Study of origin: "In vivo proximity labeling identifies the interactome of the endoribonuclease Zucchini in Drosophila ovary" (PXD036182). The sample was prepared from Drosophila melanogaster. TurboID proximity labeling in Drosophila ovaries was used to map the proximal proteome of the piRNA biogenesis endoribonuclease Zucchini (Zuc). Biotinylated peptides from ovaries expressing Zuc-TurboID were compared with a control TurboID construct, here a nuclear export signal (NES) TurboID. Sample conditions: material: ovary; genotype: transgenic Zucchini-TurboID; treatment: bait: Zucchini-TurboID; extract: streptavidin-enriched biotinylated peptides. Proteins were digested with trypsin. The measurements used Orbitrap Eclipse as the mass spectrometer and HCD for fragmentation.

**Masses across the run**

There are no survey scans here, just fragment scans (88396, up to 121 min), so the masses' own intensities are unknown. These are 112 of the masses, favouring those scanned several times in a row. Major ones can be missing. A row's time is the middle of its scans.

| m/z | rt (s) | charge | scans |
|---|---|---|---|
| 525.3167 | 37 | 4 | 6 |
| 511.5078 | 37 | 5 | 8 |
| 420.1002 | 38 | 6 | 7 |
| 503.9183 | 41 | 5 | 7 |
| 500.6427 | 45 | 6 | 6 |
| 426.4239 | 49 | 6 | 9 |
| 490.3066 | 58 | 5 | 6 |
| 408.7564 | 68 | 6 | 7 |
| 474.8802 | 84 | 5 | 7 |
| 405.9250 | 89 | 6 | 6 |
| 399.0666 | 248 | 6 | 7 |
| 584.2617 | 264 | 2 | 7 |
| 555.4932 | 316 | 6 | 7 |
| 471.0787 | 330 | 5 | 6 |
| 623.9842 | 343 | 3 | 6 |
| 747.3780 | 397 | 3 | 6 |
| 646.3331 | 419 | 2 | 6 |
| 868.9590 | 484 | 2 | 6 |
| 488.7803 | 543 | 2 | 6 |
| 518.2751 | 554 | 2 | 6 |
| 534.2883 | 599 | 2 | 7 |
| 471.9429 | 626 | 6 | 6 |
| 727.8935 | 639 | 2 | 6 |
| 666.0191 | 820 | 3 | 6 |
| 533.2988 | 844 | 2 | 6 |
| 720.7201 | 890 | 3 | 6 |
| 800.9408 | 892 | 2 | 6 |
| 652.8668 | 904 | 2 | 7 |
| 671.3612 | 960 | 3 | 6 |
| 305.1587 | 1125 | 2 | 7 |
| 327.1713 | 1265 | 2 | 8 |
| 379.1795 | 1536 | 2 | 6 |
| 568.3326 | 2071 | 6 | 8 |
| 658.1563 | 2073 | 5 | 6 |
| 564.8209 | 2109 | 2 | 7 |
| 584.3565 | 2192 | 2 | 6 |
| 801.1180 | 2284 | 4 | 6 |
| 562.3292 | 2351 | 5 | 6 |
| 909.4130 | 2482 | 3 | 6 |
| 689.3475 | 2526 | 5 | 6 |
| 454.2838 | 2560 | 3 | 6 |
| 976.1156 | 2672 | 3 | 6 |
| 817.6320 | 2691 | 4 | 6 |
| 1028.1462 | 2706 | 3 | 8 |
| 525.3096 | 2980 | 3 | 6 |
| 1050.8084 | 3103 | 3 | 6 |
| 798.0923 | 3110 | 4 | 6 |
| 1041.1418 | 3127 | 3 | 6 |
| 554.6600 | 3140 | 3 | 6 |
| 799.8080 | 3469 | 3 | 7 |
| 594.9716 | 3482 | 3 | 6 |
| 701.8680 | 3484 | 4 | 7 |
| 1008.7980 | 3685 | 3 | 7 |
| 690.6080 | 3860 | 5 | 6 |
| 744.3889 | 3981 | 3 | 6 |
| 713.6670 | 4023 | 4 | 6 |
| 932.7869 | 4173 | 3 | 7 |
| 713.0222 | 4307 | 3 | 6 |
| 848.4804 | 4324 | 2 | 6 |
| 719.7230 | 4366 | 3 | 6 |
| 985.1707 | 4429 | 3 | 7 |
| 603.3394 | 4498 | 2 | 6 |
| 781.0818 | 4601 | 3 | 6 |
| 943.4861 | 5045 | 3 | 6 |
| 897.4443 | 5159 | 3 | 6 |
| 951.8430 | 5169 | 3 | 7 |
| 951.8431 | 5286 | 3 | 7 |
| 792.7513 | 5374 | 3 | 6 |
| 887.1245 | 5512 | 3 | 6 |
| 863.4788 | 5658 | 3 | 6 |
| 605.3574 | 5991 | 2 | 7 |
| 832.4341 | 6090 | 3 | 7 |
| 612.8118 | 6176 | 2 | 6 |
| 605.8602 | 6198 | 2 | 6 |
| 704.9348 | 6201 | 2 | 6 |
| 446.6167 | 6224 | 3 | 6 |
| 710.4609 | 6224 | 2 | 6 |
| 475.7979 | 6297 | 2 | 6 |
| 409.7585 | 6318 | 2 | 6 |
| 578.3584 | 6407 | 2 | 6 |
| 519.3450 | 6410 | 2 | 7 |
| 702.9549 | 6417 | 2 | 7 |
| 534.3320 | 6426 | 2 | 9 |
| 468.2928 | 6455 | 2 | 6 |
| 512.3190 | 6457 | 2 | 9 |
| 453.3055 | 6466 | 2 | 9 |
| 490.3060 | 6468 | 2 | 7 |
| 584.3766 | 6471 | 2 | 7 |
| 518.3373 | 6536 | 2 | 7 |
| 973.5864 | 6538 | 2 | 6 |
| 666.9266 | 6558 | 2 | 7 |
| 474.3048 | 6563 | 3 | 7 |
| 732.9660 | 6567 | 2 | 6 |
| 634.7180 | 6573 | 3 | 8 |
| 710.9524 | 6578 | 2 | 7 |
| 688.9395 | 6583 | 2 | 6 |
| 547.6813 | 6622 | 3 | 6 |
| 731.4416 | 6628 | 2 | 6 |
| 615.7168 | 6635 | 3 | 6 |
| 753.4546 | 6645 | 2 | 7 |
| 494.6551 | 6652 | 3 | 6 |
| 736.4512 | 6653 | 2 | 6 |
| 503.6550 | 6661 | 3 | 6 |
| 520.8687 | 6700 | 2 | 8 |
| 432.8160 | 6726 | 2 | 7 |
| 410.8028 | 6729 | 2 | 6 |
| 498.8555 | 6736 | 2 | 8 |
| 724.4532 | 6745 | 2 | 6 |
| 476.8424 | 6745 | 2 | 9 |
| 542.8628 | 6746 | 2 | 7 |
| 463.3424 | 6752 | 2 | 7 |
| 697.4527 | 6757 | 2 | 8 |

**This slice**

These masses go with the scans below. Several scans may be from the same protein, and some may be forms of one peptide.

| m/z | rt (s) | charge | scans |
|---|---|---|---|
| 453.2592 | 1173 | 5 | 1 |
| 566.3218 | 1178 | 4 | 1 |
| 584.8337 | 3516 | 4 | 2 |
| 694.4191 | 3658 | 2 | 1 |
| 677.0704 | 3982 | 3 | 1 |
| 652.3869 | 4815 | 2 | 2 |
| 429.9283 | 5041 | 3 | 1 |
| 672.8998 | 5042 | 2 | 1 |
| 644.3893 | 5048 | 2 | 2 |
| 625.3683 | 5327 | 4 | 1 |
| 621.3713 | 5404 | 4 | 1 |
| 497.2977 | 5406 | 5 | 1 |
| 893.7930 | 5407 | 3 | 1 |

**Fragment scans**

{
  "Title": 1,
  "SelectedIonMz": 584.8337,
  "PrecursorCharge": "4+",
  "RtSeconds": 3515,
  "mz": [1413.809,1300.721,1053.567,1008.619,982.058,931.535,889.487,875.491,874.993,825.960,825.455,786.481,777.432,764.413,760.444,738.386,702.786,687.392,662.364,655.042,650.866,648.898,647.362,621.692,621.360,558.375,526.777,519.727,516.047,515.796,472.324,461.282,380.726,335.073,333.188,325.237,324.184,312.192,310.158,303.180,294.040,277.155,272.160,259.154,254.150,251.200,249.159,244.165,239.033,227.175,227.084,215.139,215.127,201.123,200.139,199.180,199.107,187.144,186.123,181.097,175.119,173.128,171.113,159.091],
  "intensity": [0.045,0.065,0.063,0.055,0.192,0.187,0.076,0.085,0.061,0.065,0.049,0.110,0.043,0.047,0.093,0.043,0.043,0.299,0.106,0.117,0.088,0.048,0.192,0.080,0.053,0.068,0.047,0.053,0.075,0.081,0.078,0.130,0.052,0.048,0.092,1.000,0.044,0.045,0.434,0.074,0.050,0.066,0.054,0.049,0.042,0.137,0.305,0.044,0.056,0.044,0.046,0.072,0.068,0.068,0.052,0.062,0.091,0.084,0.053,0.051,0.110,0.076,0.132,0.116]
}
Likeliest peptide: IYPTLVIRGTGLYELWKTGR
Estimated probability: 99%
Protein: Elongator complex protein 3 (Elp3, Q9VQZ6)
Assigned peaks:
159.091 immonium W
175.119 y1
249.159 a2
254.150 int. TGL-18
272.160 int. TGL
277.155 b2
312.192 int. PTL
324.184 y5^2
333.188 y3
380.726 y6^2
461.282 y4
515.796 y18^4
516.047 y18^4+i
526.777 y8^2
621.360 y16^3
621.692 y16^3+i
647.362 y5
655.042 y17^3
687.392 y18^3
760.444 y6
825.455 y14^2
825.960 y14^2+i
874.993 y15^2
875.491 y15^2+i
889.487 y7
931.535 y16^2
982.058 y17^2

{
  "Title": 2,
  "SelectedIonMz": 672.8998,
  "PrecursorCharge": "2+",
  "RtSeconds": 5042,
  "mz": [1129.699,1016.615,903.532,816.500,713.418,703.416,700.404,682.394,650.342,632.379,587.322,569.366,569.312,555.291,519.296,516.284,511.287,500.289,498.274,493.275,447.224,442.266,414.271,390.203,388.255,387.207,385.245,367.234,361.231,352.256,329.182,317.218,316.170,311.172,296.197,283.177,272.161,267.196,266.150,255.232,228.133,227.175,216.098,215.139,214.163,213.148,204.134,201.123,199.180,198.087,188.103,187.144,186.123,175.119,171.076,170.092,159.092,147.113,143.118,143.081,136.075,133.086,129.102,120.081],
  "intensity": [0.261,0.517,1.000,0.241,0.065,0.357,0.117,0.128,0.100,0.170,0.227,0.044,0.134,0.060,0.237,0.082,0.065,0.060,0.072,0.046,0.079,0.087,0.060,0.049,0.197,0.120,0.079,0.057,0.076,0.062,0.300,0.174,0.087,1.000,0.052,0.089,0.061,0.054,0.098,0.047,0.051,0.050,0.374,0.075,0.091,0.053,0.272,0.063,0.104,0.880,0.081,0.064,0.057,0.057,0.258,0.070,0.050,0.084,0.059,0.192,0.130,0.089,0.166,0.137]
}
Likeliest peptide: (+57.02)-GTLISLALMAIGK
Estimated probability: 70%
Alternatives: none of these - 30%
Protein: CG3509 protein (CG3509, A0APA7), if the peptide is right
Assigned peaks:
129.102 y1-18
147.113 y1
186.123 y2-18
187.144 int. TL-28
188.103 a2
198.087 b2-18
199.180 int. LI-28
201.123 int. IS
204.134 y2
215.139 int. TL
216.098 b2
227.175 int. LI
272.161 int. SLA
311.172 b3-18
316.170 int. ALM
317.218 y3
329.182 b3
385.245 int. ISLA
387.207 int. ALMA
388.255 y4
414.271 a4
442.266 b4
511.287 b5-18
519.296 y5
632.379 y6
703.416 y7
713.418 b7
816.500 y8
903.532 y9
1016.615 y10
1129.699 y11

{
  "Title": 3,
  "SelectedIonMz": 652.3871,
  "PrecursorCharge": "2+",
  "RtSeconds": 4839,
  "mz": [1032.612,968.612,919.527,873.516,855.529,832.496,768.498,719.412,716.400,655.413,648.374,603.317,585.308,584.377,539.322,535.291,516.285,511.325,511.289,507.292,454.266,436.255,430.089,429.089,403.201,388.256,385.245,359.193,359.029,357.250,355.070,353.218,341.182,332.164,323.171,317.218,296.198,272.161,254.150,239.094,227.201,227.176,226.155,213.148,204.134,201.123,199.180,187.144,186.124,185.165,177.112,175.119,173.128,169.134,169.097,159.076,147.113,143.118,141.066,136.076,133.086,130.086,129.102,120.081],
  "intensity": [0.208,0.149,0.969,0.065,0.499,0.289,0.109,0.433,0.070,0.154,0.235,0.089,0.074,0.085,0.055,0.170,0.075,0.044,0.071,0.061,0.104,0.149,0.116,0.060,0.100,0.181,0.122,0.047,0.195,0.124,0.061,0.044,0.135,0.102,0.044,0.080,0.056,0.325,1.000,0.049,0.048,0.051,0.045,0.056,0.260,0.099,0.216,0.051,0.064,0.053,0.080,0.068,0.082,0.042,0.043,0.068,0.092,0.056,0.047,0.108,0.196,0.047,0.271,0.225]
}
Likeliest peptide: GTLISLALM(+15.99)AIGK
Estimated probability: 99%
Protein: CG3509 protein (CG3509, A0APA7)
Assigned peaks:
129.102 y1-18
130.086 y1-17
141.066 b2-18
147.113 y1
159.076 b2
173.128 int. IS-28
186.124 y2-18
199.180 int. LI-28
201.123 int. IS
204.134 y2
227.176 int. LI
254.150 b3-18
272.161 b3
317.218 y3
332.164 int. ALM(+15.99)
357.250 a4
385.245 b4
388.256 y4
403.201 int. ALM(+15.99)A
454.266 b5-18
535.291 y5
584.377 y6-64
648.374 y6
655.413 y7-64
719.412 y7
768.498 y8-64
832.496 y8
855.529 y9-64
919.527 y9
968.612 y10-64
1032.612 y10

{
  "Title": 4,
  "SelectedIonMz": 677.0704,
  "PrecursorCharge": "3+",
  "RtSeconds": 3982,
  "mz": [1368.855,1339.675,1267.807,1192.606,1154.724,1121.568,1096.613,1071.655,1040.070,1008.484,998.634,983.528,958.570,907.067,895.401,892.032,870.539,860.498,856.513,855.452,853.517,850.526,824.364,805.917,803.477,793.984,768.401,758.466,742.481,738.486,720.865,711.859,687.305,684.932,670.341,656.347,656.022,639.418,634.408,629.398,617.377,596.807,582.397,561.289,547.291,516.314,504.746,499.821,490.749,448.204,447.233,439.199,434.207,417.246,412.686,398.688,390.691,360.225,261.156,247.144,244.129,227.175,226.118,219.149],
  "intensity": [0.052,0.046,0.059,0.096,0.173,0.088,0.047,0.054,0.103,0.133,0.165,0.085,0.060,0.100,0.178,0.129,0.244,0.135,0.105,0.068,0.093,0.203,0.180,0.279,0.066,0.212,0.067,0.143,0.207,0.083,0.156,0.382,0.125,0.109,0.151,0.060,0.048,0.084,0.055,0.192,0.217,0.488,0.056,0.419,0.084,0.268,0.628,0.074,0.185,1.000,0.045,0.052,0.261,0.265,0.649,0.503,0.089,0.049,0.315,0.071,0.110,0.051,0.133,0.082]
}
Likeliest peptide: VFAPARISITLGSVPFVVR
Estimated probability: 90%
Protein: RE41154p1 (Dmel\CG17508, A1Z6G4)
Assigned peaks:
219.149 a2
247.144 b2
617.377 y5
803.477 y7
856.513 y16^2
860.498 y8
892.032 y17^2

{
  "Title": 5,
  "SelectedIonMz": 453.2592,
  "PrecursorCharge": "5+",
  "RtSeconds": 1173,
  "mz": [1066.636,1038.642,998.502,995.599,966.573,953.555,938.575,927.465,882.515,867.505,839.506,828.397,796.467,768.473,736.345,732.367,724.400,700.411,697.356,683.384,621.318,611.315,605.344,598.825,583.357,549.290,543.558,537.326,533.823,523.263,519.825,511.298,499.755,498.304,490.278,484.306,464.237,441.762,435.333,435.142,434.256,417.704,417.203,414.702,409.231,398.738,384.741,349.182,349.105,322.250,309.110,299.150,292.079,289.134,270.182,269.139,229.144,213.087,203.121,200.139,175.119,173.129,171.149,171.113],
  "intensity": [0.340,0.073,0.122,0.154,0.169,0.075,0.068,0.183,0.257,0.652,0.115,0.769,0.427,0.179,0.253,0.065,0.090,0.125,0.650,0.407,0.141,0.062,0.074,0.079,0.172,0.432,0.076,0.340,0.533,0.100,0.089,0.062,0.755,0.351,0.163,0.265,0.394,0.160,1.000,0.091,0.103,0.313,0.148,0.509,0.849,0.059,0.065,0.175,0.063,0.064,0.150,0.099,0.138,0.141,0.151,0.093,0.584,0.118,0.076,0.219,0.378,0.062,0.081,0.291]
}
Likeliest peptide: AKPIRTASGIAVVAVMC(+57.02)KPHR
Estimated probability: 99%
Protein: Elongator complex protein 3 (Elp3, Q9VQZ6)
Assigned peaks:
171.113 int. GI
175.119 y1
200.139 b2
270.182 int. AVV
289.134 int. C(+57.02)K
292.079 int. MC(+57.02)
349.182 y5^2
409.231 y3
414.702 y6^2
441.762 b9^2
464.237 y7^2
498.304 b10^2
499.755 y8^2
533.823 b11^2
537.326 y4
549.290 y9^2
583.357 b12^2
598.825 y10^2
697.356 y5
828.397 y6
882.515 b9
927.465 y7
995.599 b10
998.502 y8
1038.642 a11
1066.636 b11

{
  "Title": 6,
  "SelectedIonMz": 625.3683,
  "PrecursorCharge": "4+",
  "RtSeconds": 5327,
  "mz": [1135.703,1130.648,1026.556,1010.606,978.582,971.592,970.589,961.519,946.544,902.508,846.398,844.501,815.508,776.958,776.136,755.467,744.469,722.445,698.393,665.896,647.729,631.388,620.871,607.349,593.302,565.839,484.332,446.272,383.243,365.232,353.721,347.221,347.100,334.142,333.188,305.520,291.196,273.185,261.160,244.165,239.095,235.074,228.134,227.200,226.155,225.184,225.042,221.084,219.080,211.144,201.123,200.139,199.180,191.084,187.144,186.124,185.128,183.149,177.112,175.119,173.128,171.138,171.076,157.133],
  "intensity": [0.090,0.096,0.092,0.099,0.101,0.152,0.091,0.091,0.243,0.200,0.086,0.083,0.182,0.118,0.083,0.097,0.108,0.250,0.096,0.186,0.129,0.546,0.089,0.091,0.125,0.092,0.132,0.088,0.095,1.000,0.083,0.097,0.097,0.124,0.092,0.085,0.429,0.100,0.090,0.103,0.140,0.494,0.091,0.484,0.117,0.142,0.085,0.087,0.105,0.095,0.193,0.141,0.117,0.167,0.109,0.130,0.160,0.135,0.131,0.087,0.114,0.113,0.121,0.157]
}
Likeliest peptide: SM(+15.99)VPKPKGTLISLALMAIGKLASR
Estimated probability: 99%
Protein: CG3509 protein (CG3509, A0APA7)
Assigned peaks:
171.076 b2-64
175.119 y1
235.074 b2
333.188 y3
334.142 b3
446.272 y4
565.839 y11^2
620.871 prec-18^4
631.388 y6
665.896 y13^2
722.445 y14^2
744.469 y7
755.467 y22^3
776.958 b15^2
815.508 y8
946.544 y9
970.589 y19^2

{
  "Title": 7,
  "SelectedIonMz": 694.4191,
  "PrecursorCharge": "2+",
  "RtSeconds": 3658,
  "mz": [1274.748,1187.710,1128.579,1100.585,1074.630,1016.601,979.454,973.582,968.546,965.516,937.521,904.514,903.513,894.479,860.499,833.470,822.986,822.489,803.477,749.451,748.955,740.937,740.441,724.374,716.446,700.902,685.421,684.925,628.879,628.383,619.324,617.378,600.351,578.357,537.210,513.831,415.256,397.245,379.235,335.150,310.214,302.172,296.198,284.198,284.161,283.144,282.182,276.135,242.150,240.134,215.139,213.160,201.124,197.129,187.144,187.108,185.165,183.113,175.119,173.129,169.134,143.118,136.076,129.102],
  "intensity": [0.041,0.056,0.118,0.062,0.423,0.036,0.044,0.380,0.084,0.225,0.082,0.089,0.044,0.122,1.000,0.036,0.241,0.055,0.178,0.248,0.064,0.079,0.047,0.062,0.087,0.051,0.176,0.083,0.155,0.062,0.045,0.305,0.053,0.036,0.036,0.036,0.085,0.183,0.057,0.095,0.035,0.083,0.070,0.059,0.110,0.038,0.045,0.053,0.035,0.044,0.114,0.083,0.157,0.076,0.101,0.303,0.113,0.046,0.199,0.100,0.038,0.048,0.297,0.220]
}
Against scan 4, this peptide measures about 641.37 Da lighter. The peaks in common include scan 4's y5, y7 and y8.
Likeliest peptide: ISITLGSVPFVVR
Estimated probability: 99%
Protein: RE41154p1 (Dmel\CG17508, A1Z6G4)
Assigned peaks:
169.134 int. VP-28
173.129 a2
175.119 y1
183.113 b2-18
187.108 int. SV
187.144 int. IT-28
197.129 int. VP
201.124 b2
215.139 int. IT
284.161 int. SVP
296.198 b3-18
302.172 int. SIT
397.245 b4-18
415.256 b4
600.351 y5-17
617.378 y5
716.446 y6
803.477 y7
860.499 y8
973.582 y9
1074.630 y10
1187.710 y11
1274.748 y12

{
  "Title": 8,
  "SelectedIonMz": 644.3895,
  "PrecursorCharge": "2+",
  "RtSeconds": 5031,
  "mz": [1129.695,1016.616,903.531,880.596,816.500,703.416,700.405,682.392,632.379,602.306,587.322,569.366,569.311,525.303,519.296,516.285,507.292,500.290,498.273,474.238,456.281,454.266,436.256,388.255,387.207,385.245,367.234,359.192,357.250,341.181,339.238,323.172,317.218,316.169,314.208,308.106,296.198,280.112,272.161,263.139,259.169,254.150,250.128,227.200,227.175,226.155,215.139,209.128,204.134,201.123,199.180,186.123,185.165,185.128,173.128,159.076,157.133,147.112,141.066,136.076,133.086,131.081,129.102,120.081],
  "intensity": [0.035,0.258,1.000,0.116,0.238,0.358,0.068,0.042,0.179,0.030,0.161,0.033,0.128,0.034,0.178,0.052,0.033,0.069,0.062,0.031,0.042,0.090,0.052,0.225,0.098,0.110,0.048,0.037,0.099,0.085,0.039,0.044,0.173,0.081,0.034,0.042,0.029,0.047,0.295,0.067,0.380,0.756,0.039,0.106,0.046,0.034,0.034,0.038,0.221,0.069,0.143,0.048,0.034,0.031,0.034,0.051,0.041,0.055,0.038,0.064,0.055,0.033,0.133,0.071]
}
Against scan 3, this peptide measures about 16.00 Da lighter. Recurring here: scan 3's b2, b3, b4, y1, y2, y3 and y4. Shifted by that mass: that scan's y5 to 519.296, y6 to 632.379, y7 to 703.416, y8 to 816.500, y9 to 903.531.
Likeliest peptide: GTLISLALMAIGK
Estimated probability: 99%
Protein: CG3509 protein (CG3509, A0APA7)
Assigned peaks:
129.102 y1-18
131.081 a2
141.066 b2-18
147.112 y1
157.133 int. LA-28
159.076 b2
173.128 int. IS-28
185.128 int. LA
186.123 y2-18
199.180 int. LI-28
201.123 int. IS
204.134 y2
215.139 int. TL
227.175 int. LI
254.150 b3-18
272.161 b3
296.198 int. LIS-18
314.208 int. LIS
316.169 int. ALM
317.218 y3
357.250 a4
367.234 b4-18
385.245 b4
387.207 int. ALMA
388.255 y4
454.266 b5-18
519.296 y5
632.379 y6
703.416 y7
816.500 y8
903.531 y9
1016.616 y10
1129.695 y11

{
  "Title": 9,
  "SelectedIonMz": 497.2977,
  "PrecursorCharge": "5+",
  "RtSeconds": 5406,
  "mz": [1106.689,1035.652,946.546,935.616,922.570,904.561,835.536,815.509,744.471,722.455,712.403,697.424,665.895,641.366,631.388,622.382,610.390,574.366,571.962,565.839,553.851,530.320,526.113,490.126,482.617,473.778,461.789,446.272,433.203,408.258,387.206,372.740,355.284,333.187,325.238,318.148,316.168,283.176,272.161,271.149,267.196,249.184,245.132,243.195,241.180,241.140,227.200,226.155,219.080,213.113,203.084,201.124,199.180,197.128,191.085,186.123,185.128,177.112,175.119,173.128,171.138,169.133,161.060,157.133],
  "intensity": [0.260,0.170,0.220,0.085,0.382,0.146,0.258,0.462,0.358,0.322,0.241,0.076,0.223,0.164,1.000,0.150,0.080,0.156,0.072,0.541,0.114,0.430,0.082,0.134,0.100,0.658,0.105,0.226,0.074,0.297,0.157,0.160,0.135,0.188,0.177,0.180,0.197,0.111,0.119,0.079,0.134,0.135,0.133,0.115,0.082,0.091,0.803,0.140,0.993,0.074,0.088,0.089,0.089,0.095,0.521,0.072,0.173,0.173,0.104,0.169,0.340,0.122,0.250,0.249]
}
Against scan 6, this peptide measures about 15.99 Da lighter. Recurring here: scan 6's y3, y4, y6, y7, y8, y9, y11^2 and y13^2. Moved by the same mass: that scan's b2 to 219.080, b3 to 318.148.
Likeliest peptide: SMVPKPKGTLISLALMAIGKLASR
Estimated probability: 99%
Protein: CG3509 protein (CG3509, A0APA7)
Assigned peaks:
157.133 int. LA-28
169.133 int. VP-28
173.128 int. IS-28
175.119 y1
185.128 int. LA
186.123 int. KG
191.085 a2
197.128 int. VP
201.124 int. IS
203.084 int. MA
219.080 b2
226.155 int. PK
245.132 int. LM
272.161 int. GTL
283.176 int. PKG
316.168 int. ALM
318.148 b3
333.187 y3
372.740 y7^2
387.206 int. ALMA
408.258 y8^2
446.272 y4
473.778 y9^2
530.320 y10^2
565.839 y11^2
574.366 y5
610.390 int. PKGTLI
622.382 y12^2
631.388 y6
665.895 y13^2
744.471 y7
815.509 y8
946.546 y9

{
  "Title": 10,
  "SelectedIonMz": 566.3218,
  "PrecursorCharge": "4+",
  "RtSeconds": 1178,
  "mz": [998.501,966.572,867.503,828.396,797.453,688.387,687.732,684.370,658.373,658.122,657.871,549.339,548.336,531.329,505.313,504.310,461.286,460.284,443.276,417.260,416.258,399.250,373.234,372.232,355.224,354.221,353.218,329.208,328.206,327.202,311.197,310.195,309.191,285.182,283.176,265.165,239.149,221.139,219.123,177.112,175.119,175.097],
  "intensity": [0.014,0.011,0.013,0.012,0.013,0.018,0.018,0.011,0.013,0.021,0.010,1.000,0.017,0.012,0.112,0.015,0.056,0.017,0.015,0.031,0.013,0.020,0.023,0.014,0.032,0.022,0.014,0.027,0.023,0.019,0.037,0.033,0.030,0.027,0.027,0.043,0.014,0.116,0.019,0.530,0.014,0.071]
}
The same neutral mass as scan 5, in a different charge state and at about the same time. Recurring here: that scan's y1, y6 and y8.
Likeliest peptide: AKPIRTASGIAVVAVMC(+57.02)KPHR
Estimated probability: 60%
Alternatives: none of these - 40%
Protein: Elongator complex protein 3 (Elp3, Q9VQZ6), if the peptide is right
Assigned peaks:
175.119 y1
688.387 y19^3
828.396 y6
998.501 y8

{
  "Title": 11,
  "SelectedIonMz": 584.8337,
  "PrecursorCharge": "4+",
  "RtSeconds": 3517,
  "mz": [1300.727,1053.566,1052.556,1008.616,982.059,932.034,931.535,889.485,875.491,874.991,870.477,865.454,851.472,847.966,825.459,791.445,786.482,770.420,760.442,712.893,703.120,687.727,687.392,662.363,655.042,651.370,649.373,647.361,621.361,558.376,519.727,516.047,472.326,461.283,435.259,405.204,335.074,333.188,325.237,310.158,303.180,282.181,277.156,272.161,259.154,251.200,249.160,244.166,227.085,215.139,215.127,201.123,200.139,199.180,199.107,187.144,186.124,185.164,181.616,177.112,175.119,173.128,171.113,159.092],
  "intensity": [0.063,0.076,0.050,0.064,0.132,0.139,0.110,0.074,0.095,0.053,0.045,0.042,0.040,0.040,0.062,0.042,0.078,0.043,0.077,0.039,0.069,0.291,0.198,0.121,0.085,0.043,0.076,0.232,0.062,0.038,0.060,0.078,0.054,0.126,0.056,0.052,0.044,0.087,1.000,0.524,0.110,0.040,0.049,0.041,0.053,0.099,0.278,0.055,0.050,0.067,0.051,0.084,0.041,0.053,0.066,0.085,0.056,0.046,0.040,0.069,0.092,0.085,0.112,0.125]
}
Same precursor as scan 1 and at about the same time. Shared peaks include that scan's y7, y14^2, y15^2, y16^2, y16^3, y17^2, y17^3 and y18^3.
Likeliest peptide: IYPTLVIRGTGLYELWKTGR
Estimated probability: 99%
Protein: Elongator complex protein 3 (Elp3, Q9VQZ6)
Assigned peaks:
159.092 immonium W
175.119 y1
249.160 a2
272.161 int. TGL
277.156 b2
333.188 y3
461.283 y4
621.361 y16^3
647.361 y5
655.042 y17^3
687.392 y18^3
687.727 y18^3+i
760.442 y6
825.459 y14^2
874.991 y15^2
875.491 y15^2+i
889.485 y7
931.535 y16^2
932.034 y16^2+i
982.059 y17^2
1052.556 y8

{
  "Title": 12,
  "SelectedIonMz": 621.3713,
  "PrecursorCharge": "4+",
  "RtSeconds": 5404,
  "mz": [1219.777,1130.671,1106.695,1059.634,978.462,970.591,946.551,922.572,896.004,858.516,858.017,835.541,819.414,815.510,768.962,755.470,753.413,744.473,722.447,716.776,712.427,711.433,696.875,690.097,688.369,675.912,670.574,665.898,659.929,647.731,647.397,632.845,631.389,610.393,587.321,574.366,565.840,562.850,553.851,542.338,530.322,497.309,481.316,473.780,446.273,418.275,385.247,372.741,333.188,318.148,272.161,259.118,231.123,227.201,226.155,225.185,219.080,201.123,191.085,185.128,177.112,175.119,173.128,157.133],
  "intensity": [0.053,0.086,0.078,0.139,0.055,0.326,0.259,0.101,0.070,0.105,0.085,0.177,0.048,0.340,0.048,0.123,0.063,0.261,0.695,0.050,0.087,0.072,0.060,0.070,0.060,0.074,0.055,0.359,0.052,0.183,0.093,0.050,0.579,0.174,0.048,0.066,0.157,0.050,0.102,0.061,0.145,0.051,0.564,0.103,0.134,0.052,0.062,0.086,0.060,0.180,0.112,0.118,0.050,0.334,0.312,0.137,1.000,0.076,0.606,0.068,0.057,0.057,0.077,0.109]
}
The same neutral mass as scan 9, at another charge and at about the same time. Shared peaks include scan 9's y7, y7^2, y8, y9, y9^2, y10^2, y11^2 and y13^2.
Likeliest peptide: SMVPKPKGTLISLALMAIGKLASR
Estimated probability: 99%
Protein: CG3509 protein (CG3509, A0APA7)
Assigned peaks:
157.133 int. LA-28
173.128 int. IS-28
175.119 y1
185.128 int. LA
191.085 a2
201.123 int. IS
219.080 b2
226.155 int. PK
272.161 int. GTL
318.148 b3
333.188 y3
372.741 y7^2
385.247 int. GTLI
446.273 y4
473.780 y9^2
497.309 int. PKGTL
530.322 y10^2
565.840 y11^2
574.366 y5
610.393 int. PKGTLI
631.389 y6
647.397 y19^3
647.731 y19^3+i
665.898 y13^2
690.097 y20^3
712.427 b14^2
722.447 y14^2
744.473 y7
755.470 y22^3
768.962 b15^2
815.510 y8
858.017 y17^2
858.516 y17^2+i
946.551 y9
970.591 y19^2
1059.634 y10
1130.671 y11

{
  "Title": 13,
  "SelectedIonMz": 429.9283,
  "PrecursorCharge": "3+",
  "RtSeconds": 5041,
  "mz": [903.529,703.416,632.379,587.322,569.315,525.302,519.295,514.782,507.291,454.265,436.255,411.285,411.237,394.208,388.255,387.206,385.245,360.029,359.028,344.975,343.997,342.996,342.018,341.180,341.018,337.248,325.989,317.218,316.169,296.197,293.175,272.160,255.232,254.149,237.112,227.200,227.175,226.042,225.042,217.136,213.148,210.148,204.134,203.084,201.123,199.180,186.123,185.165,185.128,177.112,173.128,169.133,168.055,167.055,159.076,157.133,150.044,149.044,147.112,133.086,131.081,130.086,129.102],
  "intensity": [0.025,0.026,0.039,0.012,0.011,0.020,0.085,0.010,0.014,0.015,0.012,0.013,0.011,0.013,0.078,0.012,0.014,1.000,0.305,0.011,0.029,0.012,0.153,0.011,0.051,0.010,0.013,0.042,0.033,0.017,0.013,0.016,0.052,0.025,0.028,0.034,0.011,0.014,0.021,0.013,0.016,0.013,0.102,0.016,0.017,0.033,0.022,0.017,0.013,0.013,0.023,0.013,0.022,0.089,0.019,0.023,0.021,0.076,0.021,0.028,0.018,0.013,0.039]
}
Same neutral mass as scan 8, in a different charge state and at about the same time. Recurring here: that scan's y1, y2, y3, y4, y5, y6, y7 and y9.
Likeliest peptide: GTLISLALMAIGK
Estimated probability: 99%
Protein: CG3509 protein (CG3509, A0APA7)
Assigned peaks:
129.102 y1-18
130.086 y1-17
131.081 a2
147.112 y1
159.076 b2
186.123 y2-18
204.134 y2
254.149 b3-18
272.160 b3
317.218 y3
385.245 b4
388.255 y4
454.265 b5-18
519.295 y5
632.379 y6
703.416 y7
903.529 y9

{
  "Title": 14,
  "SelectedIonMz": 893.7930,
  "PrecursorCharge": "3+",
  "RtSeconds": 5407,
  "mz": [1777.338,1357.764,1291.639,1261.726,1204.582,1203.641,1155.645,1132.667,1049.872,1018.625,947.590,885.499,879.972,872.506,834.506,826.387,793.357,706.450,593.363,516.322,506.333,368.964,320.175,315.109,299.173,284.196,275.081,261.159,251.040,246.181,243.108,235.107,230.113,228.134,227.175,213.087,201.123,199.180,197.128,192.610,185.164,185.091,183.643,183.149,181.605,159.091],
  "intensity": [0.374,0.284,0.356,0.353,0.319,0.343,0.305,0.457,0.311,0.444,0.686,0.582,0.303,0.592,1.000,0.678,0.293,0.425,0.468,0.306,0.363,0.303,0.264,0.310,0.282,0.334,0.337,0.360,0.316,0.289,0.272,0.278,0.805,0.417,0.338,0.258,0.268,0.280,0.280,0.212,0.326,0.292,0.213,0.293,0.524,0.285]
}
Likeliest peptide: LIC(+57.02)NPNNFMDTVQNALQLSFLVK
Estimated probability: 90%
Protein: Non-structural maintenance of chromosomes element 4 (Q4QQ37)
Assigned peaks:
199.180 a2
227.175 b2
246.181 y2
299.173 int. NAL
506.333 y4
593.363 y5
706.450 y6
826.387 b7
834.506 y7
947.590 y8
1018.625 y9
1132.667 y10

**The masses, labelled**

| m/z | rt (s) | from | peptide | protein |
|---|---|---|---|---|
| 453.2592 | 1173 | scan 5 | AKPIRTASGIAVVAVMC(+57.02)KPHR | Elp3 |
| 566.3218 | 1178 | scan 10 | AKPIRTASGIAVVAVMC(+57.02)KPHR (uncertain) | Elp3, if the peptide is right |
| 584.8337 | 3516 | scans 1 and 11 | IYPTLVIRGTGLYELWKTGR | Elp3 |
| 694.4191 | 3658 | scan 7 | ISITLGSVPFVVR | RE41154p1 (A1Z6G4) |
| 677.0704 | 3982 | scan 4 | VFAPARISITLGSVPFVVR | RE41154p1 (A1Z6G4) |
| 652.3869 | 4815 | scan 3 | GTLISLALM(+15.99)AIGK | CG3509 protein (A0APA7) |
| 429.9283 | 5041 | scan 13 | GTLISLALMAIGK | CG3509 protein (A0APA7) |
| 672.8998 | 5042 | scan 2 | (+57.02)-GTLISLALMAIGK (uncertain) | CG3509 protein (A0APA7), if the peptide is right |
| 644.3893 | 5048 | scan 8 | GTLISLALMAIGK | CG3509 protein (A0APA7) |
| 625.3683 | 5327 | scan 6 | SM(+15.99)VPKPKGTLISLALMAIGKLASR | CG3509 protein (A0APA7) |
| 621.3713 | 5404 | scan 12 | SMVPKPKGTLISLALMAIGKLASR | CG3509 protein (A0APA7) |
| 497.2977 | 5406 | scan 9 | SMVPKPKGTLISLALMAIGKLASR | CG3509 protein (A0APA7) |
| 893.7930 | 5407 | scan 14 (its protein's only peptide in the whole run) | LIC(+57.02)NPNNFMDTVQNALQLSFLVK | Non-structural maintenance of chromosomes element 4 (Q4QQ37) (rests on one peptide) |

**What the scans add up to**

- Scans 1, 5 and 11: 2 peptides of Elongator complex protein 3 (Elp3, Q9VQZ6). These scans cover residues 80-100 and 319-338 of its 552 residues. Scan 10 may belong here too.
- Scans 3, 6, 8, 9, 12 and 13: 2 peptides of CG3509 protein (CG3509, A0APA7). These scans cover residues 93-116 of its 353 residues. Scan 2 may belong here too.
- Scans 4 and 7: 2 peptides of RE41154p1 (Dmel\CG17508, A1Z6G4). These scans cover residues 288-306 of its 321 residues.